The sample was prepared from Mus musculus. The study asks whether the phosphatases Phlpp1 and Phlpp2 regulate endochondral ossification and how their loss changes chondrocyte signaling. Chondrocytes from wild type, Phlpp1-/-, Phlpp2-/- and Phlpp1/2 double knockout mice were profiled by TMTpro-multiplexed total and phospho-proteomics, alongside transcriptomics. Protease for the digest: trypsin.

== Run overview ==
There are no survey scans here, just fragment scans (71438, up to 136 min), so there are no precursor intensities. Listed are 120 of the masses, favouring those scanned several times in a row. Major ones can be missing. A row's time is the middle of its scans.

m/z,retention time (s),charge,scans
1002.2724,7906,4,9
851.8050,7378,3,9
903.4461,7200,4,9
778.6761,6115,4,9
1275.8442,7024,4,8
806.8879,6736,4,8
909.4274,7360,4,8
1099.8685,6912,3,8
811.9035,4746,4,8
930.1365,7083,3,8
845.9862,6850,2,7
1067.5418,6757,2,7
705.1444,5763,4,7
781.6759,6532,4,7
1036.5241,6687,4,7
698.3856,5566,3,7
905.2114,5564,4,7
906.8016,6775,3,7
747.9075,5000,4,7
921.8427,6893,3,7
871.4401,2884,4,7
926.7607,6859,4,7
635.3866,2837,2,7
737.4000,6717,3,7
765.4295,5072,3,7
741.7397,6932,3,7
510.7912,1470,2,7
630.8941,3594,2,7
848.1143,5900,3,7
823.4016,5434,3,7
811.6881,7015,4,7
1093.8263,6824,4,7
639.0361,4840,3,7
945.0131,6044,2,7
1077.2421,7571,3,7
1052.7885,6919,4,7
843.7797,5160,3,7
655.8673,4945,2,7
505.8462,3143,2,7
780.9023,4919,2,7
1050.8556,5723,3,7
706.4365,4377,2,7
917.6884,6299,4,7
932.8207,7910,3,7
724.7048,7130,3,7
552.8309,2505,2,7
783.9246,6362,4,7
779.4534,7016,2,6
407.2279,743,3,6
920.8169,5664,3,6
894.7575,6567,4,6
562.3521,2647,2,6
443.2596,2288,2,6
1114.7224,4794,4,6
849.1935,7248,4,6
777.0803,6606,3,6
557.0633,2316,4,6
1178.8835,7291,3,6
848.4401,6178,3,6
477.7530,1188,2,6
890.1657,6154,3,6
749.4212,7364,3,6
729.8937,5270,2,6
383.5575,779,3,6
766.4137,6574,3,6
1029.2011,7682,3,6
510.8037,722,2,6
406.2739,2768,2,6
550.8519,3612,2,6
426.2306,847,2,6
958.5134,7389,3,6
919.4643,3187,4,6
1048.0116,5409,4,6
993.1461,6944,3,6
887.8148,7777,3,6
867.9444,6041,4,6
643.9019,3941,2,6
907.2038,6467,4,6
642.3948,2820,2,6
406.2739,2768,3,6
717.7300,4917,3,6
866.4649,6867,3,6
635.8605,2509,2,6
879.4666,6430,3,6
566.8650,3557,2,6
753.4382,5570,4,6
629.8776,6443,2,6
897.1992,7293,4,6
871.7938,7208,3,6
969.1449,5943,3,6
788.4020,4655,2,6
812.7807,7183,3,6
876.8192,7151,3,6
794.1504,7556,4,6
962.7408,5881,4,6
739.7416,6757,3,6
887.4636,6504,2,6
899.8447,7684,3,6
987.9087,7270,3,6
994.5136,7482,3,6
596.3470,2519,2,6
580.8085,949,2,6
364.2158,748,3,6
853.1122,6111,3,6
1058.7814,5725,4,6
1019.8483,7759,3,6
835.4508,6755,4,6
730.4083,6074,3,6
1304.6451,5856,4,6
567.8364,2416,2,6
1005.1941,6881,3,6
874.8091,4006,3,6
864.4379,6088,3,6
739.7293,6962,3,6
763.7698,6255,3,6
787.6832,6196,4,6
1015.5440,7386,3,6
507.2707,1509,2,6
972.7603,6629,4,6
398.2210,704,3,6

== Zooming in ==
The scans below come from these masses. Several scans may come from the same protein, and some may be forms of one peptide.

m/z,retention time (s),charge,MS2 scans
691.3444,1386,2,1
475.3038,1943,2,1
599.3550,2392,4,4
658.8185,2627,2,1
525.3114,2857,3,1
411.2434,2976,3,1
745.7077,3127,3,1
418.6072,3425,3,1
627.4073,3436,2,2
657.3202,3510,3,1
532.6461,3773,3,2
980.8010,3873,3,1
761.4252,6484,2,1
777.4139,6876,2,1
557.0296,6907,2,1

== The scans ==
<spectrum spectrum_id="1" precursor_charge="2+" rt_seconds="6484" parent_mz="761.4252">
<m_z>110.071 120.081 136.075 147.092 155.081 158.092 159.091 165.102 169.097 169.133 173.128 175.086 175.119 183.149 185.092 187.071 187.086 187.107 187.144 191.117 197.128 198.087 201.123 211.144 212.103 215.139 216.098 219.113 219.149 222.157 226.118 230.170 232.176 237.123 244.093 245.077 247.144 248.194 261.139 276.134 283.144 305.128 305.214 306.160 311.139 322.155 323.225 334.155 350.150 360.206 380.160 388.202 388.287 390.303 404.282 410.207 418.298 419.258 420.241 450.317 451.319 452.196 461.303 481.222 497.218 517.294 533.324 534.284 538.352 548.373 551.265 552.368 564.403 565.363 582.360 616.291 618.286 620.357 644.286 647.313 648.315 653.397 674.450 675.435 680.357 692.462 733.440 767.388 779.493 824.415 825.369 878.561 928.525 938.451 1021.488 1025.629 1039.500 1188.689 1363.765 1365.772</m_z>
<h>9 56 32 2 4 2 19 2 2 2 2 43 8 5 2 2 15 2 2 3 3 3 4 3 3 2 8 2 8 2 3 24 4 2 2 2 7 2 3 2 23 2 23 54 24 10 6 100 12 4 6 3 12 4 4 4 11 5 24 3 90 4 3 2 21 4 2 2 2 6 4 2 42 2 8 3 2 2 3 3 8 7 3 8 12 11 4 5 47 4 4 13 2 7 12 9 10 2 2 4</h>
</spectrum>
Peak annotations: 451.319 = y1, 564.403 = y2, 692.462 = y3, 779.493 = y4, 878.561 = y5, 1025.629 = y6, 1188.689 = y7, 334.155 = b2, 497.218 = b3, 644.286 = b4, 674.450 = y3-H2O, 675.435 = y3-NH3, 306.160 = a2, 616.291 = a4, 169.097 = int(VS-H2O), 187.107 = int(VS), 198.087 = int(SQ-H2O), 216.098 = int(SQ), 219.149 = int(FV-CO), 247.144 = int(FV), 283.144 = int(YF-CO), 311.139 = int(YF), 322.155 = int(WY-CO), 350.150 = int(WY), 410.207 = int(YFV), 120.081 = imm(F), 136.075 = imm(Y), 159.091 = imm(W), 305.214 = tag ion
Match: FWYFVSQLK[+304.2071] (99%)
Protein: Large ribosomal subunit protein eL20 (Rpl18a, P62717)

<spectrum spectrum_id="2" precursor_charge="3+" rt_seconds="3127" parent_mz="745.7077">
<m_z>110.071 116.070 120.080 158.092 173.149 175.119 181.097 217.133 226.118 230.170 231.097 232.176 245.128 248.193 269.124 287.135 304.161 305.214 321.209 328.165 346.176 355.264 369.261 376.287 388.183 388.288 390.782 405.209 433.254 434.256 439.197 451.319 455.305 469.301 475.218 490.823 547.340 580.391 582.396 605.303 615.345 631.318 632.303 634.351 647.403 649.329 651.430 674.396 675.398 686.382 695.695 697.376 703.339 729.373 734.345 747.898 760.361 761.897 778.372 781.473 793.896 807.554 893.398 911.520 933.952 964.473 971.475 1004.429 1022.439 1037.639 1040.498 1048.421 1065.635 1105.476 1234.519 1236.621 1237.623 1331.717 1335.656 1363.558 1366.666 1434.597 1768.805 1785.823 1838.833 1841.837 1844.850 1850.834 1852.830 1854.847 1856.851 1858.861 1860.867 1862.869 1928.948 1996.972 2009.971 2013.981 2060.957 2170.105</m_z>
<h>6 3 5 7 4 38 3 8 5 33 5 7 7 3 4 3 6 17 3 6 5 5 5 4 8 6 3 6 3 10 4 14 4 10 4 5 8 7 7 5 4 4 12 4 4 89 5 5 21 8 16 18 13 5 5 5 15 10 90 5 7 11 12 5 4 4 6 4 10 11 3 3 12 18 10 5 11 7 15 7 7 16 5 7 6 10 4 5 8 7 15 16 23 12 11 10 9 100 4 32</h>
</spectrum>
Peak annotations: 175.119 = y1, 304.161 = y2, 405.209 = y3, 649.329 = y5, 778.372 = y6, 893.398 = y7, 1022.439 = y8, 369.261 = b1²⁺, 469.301 = b3²⁺, 729.373 = b7²⁺, 793.896 = b8²⁺, 158.092 = y1-NH3, 287.135 = y2-NH3, 388.183 = y3-NH3, 631.318 = y5-H2O, 632.303 = y5-NH3, 760.361 = y6-H2O, 1004.429 = y8-H2O, 1105.476 = y9-CH4SO, 1234.519 = y10-CH4SO, 1363.558 = y11-CH4SO, 1434.597 = y12-CH4SO, 328.165 = int(PFT-H2O), 346.176 = int(PFT), 475.218 = int(EPFT), 120.080 = imm(F), 305.214 = tag ion
Match: [+304.2071]-K[+304.2071]AEEM[+15.9949]EDEPFTER (99%)
Protein: Thyroid hormone receptor-associated protein 3 (Thrap3, Q569Z6)

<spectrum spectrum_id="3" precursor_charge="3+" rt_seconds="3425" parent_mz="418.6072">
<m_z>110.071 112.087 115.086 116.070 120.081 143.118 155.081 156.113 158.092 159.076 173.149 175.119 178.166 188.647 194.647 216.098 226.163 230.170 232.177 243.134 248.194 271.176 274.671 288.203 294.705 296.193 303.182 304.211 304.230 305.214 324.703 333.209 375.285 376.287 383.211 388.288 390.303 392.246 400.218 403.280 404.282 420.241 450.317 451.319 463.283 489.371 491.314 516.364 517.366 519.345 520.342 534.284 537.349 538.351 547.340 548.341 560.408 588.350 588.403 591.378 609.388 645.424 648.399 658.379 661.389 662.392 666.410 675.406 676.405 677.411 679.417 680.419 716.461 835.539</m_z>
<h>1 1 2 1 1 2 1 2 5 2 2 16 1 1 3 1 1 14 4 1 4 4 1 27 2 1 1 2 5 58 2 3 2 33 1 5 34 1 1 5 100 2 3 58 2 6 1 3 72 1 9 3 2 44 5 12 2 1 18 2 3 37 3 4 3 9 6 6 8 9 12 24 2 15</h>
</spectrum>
Peak annotations: 451.319 = y1, 226.163 = y1²⁺, 538.351 = y2, 609.388 = y3, 666.410 = y4, 404.282 = b1, 517.366 = b2, 588.403 = b3, 645.424 = b4, 716.461 = b5, 520.342 = y2-H2O, 591.378 = y3-H2O, 296.193 = y3-H2O²⁺, 648.399 = y4-H2O, 324.703 = y4-H2O²⁺, 376.287 = a1, 489.371 = a2, 560.408 = a3, 159.076 = int(AS), 216.098 = int(GAS), 305.214 = tag ion
Match: [+304.2071]-VIAGASK[+304.2071] (99%)
Protein: Thyroid hormone receptor-associated protein 3 (Thrap3, Q569Z6)

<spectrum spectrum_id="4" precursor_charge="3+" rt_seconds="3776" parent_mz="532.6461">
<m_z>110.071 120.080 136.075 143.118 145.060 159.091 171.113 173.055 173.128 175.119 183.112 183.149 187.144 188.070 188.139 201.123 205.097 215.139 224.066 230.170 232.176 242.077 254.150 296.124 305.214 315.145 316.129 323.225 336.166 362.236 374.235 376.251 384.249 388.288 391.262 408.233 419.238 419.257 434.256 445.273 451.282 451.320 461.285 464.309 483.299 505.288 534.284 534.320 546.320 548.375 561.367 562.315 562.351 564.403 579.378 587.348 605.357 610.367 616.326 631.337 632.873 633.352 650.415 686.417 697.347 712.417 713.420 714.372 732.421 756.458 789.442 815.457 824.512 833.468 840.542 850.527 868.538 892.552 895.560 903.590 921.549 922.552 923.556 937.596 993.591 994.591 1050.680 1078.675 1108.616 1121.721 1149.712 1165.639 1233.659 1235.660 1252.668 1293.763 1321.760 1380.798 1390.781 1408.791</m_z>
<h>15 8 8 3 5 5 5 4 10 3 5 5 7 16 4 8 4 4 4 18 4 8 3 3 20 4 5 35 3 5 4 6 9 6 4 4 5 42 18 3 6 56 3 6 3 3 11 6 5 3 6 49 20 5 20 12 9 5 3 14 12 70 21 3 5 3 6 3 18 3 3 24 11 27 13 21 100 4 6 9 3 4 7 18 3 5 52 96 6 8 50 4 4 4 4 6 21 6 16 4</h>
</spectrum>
Peak annotations: 451.320 = y1, 579.378 = y2, 650.415 = y3, 546.320 = y7²⁺, 434.256 = b1, 633.352 = b3, 561.367 = y2-H2O, 562.351 = y2-NH3, 616.326 = b3-NH3, 605.357 = a3, 305.214 = tag ion
Match: [+304.2071]-EAQAELAQK[+304.2071] (95%)
Protein: NEDD4-binding protein 3 (N4bp3, Q8C7U1)

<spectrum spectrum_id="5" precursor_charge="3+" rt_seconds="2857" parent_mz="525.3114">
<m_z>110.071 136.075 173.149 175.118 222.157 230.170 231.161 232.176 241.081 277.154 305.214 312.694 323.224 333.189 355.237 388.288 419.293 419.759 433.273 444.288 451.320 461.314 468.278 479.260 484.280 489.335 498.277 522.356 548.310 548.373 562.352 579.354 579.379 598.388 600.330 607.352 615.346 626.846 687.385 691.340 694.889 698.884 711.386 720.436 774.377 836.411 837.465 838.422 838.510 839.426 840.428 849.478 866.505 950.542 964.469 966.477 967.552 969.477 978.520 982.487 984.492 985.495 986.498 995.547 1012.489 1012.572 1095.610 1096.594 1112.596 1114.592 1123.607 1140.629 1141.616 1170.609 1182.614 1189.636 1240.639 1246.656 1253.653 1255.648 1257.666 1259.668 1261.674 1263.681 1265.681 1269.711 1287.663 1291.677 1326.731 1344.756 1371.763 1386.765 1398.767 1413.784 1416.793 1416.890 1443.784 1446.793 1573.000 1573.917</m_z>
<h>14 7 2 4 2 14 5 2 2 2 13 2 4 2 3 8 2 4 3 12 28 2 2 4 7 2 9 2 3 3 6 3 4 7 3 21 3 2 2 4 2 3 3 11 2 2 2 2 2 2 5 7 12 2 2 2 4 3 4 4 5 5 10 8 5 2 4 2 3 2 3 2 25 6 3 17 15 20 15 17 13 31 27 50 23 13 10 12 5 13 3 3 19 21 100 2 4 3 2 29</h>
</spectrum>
Peak annotations: 451.320 = y1, 579.379 = y2, 837.465 = y4, 950.542 = y5, 461.314 = b1, 231.161 = b1²⁺, 312.694 = b2²⁺, 866.505 = b4, 995.547 = b5, 498.277 = b5²⁺, 1123.607 = b6, 562.352 = y2-NH3, 1096.594 = y6-NH3, 607.352 = b2-NH3, 720.436 = b3-NH3, 849.478 = b4-NH3, 978.520 = b5-NH3, 838.510 = a4, 967.552 = a5, 1095.610 = a6, 1573.917 = parent, 136.075 = imm(Y), 305.214 = tag ion
Match: [+304.2071]-RYLEEQK[+304.2071] (99%)
Protein: Thyroid hormone receptor-associated protein 3 (Thrap3, Q569Z6)

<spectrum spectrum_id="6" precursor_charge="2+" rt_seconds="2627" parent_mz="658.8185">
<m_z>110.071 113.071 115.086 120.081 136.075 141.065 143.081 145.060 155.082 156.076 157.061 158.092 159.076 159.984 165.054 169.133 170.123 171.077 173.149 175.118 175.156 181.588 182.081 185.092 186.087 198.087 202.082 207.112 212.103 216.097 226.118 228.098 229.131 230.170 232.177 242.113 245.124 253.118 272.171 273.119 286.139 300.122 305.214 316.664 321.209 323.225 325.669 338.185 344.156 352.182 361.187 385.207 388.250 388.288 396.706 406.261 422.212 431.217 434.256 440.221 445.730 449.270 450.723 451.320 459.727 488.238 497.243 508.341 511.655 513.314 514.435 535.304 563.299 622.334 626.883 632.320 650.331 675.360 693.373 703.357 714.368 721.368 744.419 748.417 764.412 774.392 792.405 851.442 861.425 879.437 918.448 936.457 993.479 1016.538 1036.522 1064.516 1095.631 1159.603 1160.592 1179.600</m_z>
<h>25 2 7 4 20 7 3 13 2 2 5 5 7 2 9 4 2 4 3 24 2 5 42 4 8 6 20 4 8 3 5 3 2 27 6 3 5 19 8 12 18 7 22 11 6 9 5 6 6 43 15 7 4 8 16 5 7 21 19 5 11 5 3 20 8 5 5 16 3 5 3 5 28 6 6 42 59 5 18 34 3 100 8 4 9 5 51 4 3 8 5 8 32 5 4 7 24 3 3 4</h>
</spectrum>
Peak annotations: 182.081 = y1, 253.118 = y2, 434.256 = b1, 563.299 = b2, 650.331 = b3, 721.368 = b4, 792.405 = b5, 879.437 = b6, 936.457 = b7, 993.479 = b8, 1064.516 = b9, 632.320 = b3-H2O, 703.357 = b4-H2O, 774.392 = b5-H2O, 861.425 = b6-H2O, 918.448 = b7-H2O, 406.261 = a1, 535.304 = a2, 622.334 = a3, 693.373 = a4, 764.412 = a5, 851.442 = a6, 1036.522 = a9, 115.086 = int(AA-CO), 141.065 = int(SA-H2O), 143.081 = int(AA), 145.060 = int(SG), 159.076 = int(SA), 186.087 = int(GGA), 198.087 = int(ASG-H2O), 202.082 = int(SGG), 216.097 = int(ASG), 273.119 = int(ASGG), 136.075 = imm(Y), 305.214 = tag ion
Match: [+304.2071]-EESAASGGAAY (99%)
Protein: Thyroid hormone receptor-associated protein 3 (Thrap3, Q569Z6)

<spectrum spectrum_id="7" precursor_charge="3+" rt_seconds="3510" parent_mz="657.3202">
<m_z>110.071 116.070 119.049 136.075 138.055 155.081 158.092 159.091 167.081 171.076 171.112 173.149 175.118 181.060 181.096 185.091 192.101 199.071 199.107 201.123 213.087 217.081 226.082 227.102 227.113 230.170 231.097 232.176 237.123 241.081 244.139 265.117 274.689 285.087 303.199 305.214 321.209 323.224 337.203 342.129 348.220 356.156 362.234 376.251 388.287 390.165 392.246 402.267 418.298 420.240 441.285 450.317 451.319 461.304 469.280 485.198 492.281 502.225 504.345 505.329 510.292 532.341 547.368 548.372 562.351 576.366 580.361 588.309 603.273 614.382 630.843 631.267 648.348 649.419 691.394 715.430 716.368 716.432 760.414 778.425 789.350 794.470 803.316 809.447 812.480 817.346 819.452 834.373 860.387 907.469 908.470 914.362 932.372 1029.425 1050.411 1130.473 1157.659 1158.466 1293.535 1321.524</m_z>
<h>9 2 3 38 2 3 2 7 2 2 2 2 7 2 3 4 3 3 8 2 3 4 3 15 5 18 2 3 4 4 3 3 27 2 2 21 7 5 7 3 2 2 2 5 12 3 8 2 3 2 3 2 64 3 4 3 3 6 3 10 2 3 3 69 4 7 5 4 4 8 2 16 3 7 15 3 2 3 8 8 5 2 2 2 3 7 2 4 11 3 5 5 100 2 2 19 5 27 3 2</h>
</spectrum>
Peak annotations: 451.319 = y1, 548.372 = y2, 274.689 = y2²⁺, 649.419 = y3, 812.480 = y4, 244.139 = b2, 502.225 = b4, 631.267 = b5, 817.346 = b6, 932.372 = b7, 1029.425 = b8, 1158.466 = b9, 1321.524 = b10, 794.470 = y4-H2O, 227.113 = b2-NH3, 356.156 = b3-NH3, 485.198 = b4-NH3, 914.362 = b7-H2O, 603.273 = a5, 789.350 = a6, 1130.473 = a9, 1293.535 = a10, 171.112 = int(TP-CO), 181.096 = int(TP-H2O), 185.091 = int(DP-CO), 199.107 = int(TP), 213.087 = int(DP), 227.102 = int(PE), 237.123 = int(YT-CO), 265.117 = int(YT), 342.129 = int(DPE), 390.165 = int(PEY), 136.075 = imm(Y), 159.091 = imm(W), 305.214 = tag ion
Match: SREEEWDPEYTPK[+304.2071] (99%)
Protein: Thyroid hormone receptor-associated protein 3 (Thrap3, Q569Z6)

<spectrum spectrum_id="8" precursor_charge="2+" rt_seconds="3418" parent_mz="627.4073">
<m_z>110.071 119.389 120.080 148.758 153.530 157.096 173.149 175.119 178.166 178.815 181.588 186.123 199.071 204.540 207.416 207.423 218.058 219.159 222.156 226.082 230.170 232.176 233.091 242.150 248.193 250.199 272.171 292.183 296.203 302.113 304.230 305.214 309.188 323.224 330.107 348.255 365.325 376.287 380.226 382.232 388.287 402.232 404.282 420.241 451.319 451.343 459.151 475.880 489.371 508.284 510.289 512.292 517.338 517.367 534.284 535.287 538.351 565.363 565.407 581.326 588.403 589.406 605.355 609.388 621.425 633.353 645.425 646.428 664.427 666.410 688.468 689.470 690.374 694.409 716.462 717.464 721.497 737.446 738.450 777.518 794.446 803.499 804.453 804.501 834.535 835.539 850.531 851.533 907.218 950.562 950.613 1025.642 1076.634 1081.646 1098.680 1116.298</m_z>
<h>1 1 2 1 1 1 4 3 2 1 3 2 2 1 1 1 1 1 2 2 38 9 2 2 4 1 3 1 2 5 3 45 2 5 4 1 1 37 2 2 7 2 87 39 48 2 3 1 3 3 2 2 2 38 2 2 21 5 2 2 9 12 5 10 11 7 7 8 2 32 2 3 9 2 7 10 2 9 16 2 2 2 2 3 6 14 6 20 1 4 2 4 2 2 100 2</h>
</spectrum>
Same neutral mass as scan 3, at another charge and at about the same time. The peaks in common include that scan's b2, b3, b4, b5, y1, y2, y3 and y4.
Peak annotations: 451.319 = y1, 538.351 = y2, 609.388 = y3, 666.410 = y4, 737.446 = y5, 850.531 = y6, 404.282 = b1, 517.367 = b2, 588.403 = b3, 645.425 = b4, 716.462 = b5, 803.499 = b6, 376.287 = a1, 489.371 = a2, 688.468 = a5, 242.150 = int(IAG), 305.214 = tag ion
Match: [+304.2071]-VIAGASK[+304.2071] (99%)
Protein: Thyroid hormone receptor-associated protein 3 (Thrap3, Q569Z6)

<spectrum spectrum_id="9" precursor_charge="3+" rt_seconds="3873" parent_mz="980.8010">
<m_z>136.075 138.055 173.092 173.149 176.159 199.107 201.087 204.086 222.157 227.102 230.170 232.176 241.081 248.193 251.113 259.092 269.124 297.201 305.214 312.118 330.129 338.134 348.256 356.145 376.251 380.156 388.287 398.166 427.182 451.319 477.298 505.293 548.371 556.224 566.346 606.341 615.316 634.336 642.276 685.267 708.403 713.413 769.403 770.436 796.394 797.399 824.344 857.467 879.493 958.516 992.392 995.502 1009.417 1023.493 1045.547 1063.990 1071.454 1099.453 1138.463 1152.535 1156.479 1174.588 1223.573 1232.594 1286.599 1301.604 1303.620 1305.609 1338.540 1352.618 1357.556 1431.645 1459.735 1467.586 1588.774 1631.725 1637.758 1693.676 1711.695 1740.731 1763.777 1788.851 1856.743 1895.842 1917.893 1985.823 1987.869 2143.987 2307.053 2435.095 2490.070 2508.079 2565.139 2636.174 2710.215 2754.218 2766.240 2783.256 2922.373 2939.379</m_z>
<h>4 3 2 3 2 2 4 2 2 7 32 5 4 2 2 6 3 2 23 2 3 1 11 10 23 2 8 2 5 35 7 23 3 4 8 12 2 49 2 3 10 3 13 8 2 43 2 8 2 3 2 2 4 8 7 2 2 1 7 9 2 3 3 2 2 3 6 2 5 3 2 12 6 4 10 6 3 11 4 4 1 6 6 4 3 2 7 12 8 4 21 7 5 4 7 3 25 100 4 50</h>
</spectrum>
Peak annotations: 451.319 = y1, 566.346 = y2, 713.413 = y3, 770.436 = y4, 857.467 = y5, 958.516 = y6, 1045.547 = y7, 1174.588 = y8, 1303.620 = y9, 1459.735 = y10, 1588.774 = y11, 1788.851 = y13, 1917.893 = y14, 2143.987 = y16, 2307.053 = y17, 2565.139 = y19, 376.251 = b1, 505.293 = b2, 634.336 = b3, 797.399 = b4, 1023.493 = b6, 1152.535 = b7, 1223.573 = b8, 1352.618 = b9, 1637.758 = b11, 1895.842 = b13, 2490.070 = b19, 1286.599 = y9-NH3, 1063.990 = y16-NH3²⁺, 348.256 = a1, 477.298 = a2, 606.341 = a3, 769.403 = a4, 995.502 = a6, 173.092 = int(EA-CO), 199.107 = int(PE-CO), 201.087 = int(EA), 227.102 = int(PE), 241.081 = int(EE-H2O), 259.092 = int(EE), 312.118 = int(EEA-H2O), 330.129 = int(EEA), 338.134 = int(PEE-H2O), 356.145 = int(PEE), 427.182 = int(PEEA), 556.224 = int(PEEAE), 685.267 = int(PEEAEE), 136.075 = imm(Y), 305.214 = tag ion
Match: [+304.2071]-AEEYPEEAEEREESTSGFDK[+304.2071] (99%)
Protein: Thyroid hormone receptor-associated protein 3 (Thrap3, Q569Z6)

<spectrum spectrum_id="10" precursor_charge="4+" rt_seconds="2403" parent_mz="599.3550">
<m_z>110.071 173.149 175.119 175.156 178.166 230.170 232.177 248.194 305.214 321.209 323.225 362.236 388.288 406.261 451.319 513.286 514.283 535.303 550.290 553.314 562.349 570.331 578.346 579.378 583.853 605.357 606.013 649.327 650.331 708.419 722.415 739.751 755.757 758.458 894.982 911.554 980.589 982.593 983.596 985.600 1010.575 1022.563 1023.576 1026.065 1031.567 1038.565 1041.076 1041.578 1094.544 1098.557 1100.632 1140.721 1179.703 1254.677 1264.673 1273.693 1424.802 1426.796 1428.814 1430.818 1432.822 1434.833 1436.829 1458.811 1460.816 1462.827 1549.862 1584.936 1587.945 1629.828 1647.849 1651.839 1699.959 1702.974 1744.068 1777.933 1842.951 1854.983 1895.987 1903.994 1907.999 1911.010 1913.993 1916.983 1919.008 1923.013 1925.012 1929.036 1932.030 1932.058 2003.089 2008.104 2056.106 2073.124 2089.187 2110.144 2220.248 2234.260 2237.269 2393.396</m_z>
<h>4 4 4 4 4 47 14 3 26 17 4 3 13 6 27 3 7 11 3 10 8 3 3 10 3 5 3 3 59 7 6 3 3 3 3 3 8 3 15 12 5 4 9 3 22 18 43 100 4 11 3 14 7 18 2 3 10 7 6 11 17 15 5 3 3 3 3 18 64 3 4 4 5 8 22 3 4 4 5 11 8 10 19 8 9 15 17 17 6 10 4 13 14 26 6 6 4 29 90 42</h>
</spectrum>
Peak annotations: 451.319 = y1, 579.378 = y2, 708.419 = y3, 1140.721 = y4, 406.261 = b1, 535.303 = b2, 650.331 = b3, 570.331 = b5²⁺, 1254.677 = b6, 606.013 = b8³⁺, 562.349 = y2-NH3, 305.214 = tag ion
Match: [+304.2071]-TEN[+0.9840]GK[+304.2071]DK[+304.2071]EQK[+304.2071] (90%)
Protein: Thyroid hormone receptor-associated protein 3 (Thrap3, Q569Z6)

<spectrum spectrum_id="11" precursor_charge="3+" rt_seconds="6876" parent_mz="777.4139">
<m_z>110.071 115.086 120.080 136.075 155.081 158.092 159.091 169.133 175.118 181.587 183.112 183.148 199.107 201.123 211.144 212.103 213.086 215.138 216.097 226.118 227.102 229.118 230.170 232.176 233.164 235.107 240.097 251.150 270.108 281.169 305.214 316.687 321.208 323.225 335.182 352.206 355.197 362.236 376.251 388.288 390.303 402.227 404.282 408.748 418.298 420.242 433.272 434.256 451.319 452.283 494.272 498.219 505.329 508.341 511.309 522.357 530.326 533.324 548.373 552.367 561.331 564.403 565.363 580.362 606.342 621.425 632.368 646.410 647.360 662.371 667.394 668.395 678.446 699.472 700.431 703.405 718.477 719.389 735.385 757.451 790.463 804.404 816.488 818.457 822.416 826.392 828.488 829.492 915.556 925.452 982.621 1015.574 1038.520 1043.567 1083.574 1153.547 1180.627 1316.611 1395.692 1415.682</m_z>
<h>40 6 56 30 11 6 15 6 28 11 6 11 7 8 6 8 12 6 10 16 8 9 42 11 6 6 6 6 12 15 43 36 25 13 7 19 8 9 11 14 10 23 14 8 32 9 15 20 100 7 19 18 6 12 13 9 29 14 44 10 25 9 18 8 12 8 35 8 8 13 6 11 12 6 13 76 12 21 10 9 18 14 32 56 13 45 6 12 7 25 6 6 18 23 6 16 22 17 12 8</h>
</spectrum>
Peak annotations: 175.118 = y1, 494.272 = y4, 1038.520 = y9, 1153.547 = y10, 1316.611 = y11, 1415.682 = y12, 362.236 = b1, 433.272 = b2, 561.331 = b3, 632.368 = b4, 703.405 = b5, 816.488 = b6, 915.556 = b7, 158.092 = y1-NH3, 120.080 = imm(F), 136.075 = imm(Y), 305.214 = tag ion
Match: [+304.2071]-GAQAAIVVYDITNTDTFAR (99%)
Protein: Ras-related protein Rab-5C (Rab5c, P35278)

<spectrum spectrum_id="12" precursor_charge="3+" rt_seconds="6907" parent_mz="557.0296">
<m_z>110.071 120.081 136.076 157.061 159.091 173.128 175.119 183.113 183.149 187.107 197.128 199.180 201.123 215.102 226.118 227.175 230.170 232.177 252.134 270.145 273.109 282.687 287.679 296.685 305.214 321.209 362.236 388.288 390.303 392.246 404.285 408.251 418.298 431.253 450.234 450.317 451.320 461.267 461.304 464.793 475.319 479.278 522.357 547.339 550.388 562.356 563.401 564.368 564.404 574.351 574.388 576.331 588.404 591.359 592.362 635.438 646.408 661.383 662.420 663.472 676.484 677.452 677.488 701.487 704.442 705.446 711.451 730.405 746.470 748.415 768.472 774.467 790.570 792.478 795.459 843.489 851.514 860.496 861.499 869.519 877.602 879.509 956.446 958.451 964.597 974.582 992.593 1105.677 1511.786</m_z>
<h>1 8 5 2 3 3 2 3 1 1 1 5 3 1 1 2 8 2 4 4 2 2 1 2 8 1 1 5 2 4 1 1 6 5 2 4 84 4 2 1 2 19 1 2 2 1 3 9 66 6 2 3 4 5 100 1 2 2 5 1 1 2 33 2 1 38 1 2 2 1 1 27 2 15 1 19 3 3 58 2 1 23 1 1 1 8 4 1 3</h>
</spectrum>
Peak annotations: 451.320 = y1, 564.404 = y2, 677.488 = y3, 790.570 = y4, 877.602 = y5, 392.246 = b1, 479.278 = b2, 592.362 = b3, 705.446 = b4, 792.478 = b5, 879.509 = b6, 992.593 = b7, 1105.677 = b8, 461.267 = b2-H2O, 574.351 = b3-H2O, 774.467 = b5-H2O, 861.499 = b6-H2O, 974.582 = b7-H2O, 564.368 = a3, 677.452 = a4, 851.514 = a6, 964.597 = a7, 173.128 = int(SI-CO), 183.113 = int(SI-H2O), 199.180 = int(II-CO), 201.123 = int(SI), 227.175 = int(II), 305.214 = tag ion
Match: [+304.2071]-SSIISSILLK[+304.2071] (99%)
Protein: Caspase-7 (Casp7, P97864)

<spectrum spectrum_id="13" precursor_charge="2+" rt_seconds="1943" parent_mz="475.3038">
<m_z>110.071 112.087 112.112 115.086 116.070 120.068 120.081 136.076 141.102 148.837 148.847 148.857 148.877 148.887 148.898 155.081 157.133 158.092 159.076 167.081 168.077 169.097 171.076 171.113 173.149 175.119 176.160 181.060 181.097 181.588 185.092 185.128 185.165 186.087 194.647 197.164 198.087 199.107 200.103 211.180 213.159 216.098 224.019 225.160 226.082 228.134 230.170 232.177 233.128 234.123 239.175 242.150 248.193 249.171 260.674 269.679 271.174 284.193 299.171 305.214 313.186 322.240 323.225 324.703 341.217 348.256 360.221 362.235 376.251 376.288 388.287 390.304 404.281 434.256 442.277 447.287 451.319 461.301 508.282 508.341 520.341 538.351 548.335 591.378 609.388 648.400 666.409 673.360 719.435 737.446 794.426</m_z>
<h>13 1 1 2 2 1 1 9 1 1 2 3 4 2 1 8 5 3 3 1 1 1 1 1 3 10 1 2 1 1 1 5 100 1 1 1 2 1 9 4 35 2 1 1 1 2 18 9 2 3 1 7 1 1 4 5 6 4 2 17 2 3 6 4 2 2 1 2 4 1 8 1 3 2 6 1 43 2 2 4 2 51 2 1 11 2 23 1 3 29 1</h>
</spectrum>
Against scan 3, this peptide measures about 304.21 Da lighter. The peaks in common include that scan's y1, y2, y3 and y4. Moved by the same mass: scan 3's b2 to 213.159, b3 to 284.193, b4 to 341.217.
Peak annotations: 451.319 = y1, 538.351 = y2, 609.388 = y3, 666.409 = y4, 737.446 = y5, 213.159 = b2, 284.193 = b3, 341.217 = b4, 520.341 = y2-H2O, 591.378 = y3-H2O, 648.400 = y4-H2O, 324.703 = y4-H2O²⁺, 719.435 = y5-H2O, 360.221 = y5-H2O²⁺, 185.165 = a2, 157.133 = int(IA-CO), 159.076 = int(AS), 185.128 = int(IA), 198.087 = int(GAS-H2O), 200.103 = int(AGA), 216.098 = int(GAS), 242.150 = int(IAG), 313.186 = int(IAGA), 305.214 = tag ion
Match: VIAGASK[+304.2071] (95%)
Protein: Thyroid hormone receptor-associated protein 3 (Thrap3, Q569Z6)

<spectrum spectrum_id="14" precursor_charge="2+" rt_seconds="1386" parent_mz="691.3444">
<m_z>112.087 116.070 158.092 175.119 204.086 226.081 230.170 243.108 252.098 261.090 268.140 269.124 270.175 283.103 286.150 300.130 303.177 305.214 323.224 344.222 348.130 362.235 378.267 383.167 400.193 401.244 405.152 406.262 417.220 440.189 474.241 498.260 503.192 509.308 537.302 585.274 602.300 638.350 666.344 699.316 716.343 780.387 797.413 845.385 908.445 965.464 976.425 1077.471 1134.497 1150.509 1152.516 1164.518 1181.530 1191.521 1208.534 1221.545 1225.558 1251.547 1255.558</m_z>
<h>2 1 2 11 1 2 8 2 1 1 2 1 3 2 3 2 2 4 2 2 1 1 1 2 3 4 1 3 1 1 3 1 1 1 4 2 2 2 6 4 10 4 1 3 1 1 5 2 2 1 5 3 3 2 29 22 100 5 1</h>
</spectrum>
Peak annotations: 175.119 = y1, 303.177 = y2, 417.220 = y3, 474.241 = y4, 602.300 = y5, 716.343 = y6, 845.385 = y7, 976.425 = y8, 406.262 = b1, 537.302 = b2, 666.344 = b3, 780.387 = b4, 908.445 = b5, 965.464 = b6, 158.092 = y1-NH3, 286.150 = y2-NH3, 400.193 = y3-NH3, 585.274 = y5-NH3, 699.316 = y6-NH3, 378.267 = a1, 509.308 = a2, 638.350 = a3, 300.130 = int(NQG), 503.192 = int(MENQ), 112.087 = imm(R-NH3), 305.214 = tag ion
Match: [+304.2071]-TMENQGNQR (99%)
Protein: Ran-binding protein 6 (Ranbp6, Q8BIV3)

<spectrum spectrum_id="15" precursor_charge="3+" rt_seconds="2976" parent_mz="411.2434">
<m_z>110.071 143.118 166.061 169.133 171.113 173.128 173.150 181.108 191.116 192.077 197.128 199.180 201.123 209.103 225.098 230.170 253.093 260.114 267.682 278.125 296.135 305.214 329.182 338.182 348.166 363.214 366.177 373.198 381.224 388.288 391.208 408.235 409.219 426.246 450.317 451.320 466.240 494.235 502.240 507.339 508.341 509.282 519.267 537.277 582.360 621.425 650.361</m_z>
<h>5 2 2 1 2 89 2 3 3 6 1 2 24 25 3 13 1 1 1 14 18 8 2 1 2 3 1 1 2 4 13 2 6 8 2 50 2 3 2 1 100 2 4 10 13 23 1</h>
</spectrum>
Peak annotations: 451.320 = y1, 582.360 = y2, 209.103 = b2, 296.135 = b3, 409.219 = b4, 537.277 = b5, 650.361 = b6, 391.208 = b7²⁺, 278.125 = b3-H2O, 519.267 = b5-H2O, 181.108 = a2, 381.224 = a4, 509.282 = a5, 329.182 = int(SIQ), 338.182 = int(HSI), 466.240 = int(HSIQ), 110.071 = imm(H), 305.214 = tag ion
Match: AHSIQIMK[+304.2071] (99%)
Protein: Large ribosomal subunit protein eL20 (Rpl18a, P62717)

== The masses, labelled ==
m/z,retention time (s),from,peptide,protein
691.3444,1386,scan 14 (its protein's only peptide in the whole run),[+304.2071]-TMENQGNQR,Ranbp6 (rests on one peptide)
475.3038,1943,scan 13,VIAGASK[+304.2071],Thrap3
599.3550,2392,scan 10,[+304.2071]-TEN[+0.9840]GK[+304.2071]DK[+304.2071]EQK[+304.2071],Thrap3
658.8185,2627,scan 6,[+304.2071]-EESAASGGAAY,Thrap3
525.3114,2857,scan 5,[+304.2071]-RYLEEQK[+304.2071],Thrap3
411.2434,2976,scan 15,AHSIQIMK[+304.2071],Rpl18a
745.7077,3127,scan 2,[+304.2071]-K[+304.2071]AEEM[+15.9949]EDEPFTER,Thrap3
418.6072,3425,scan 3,[+304.2071]-VIAGASK[+304.2071],Thrap3
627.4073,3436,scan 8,[+304.2071]-VIAGASK[+304.2071],Thrap3
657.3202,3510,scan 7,SREEEWDPEYTPK[+304.2071],Thrap3
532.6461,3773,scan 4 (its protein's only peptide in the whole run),[+304.2071]-EAQAELAQK[+304.2071],N4bp3 (rests on one peptide)
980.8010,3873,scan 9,[+304.2071]-AEEYPEEAEEREESTSGFDK[+304.2071],Thrap3
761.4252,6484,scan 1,FWYFVSQLK[+304.2071],Rpl18a
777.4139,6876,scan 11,[+304.2071]-GAQAAIVVYDITNTDTFAR,Rab5c
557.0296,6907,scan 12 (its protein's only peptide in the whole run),[+304.2071]-SSIISSILLK[+304.2071],Casp7 (rests on one peptide)

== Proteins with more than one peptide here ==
- Scans 1 and 15: 2 peptides of Large ribosomal subunit protein eL20 (Rpl18a, P62717). These scans cover residues 44-52 and 121-128 of its 176 residues.
- Scans 2, 3, 5, 6, 7, 8, 9, 10 and 13: 7 peptides of Thyroid hormone receptor-associated protein 3 (Thrap3, Q569Z6). These scans cover residues 334-344, 347-363, 453-459, 481-493, 789-808 and 860-872 of its 951 residues.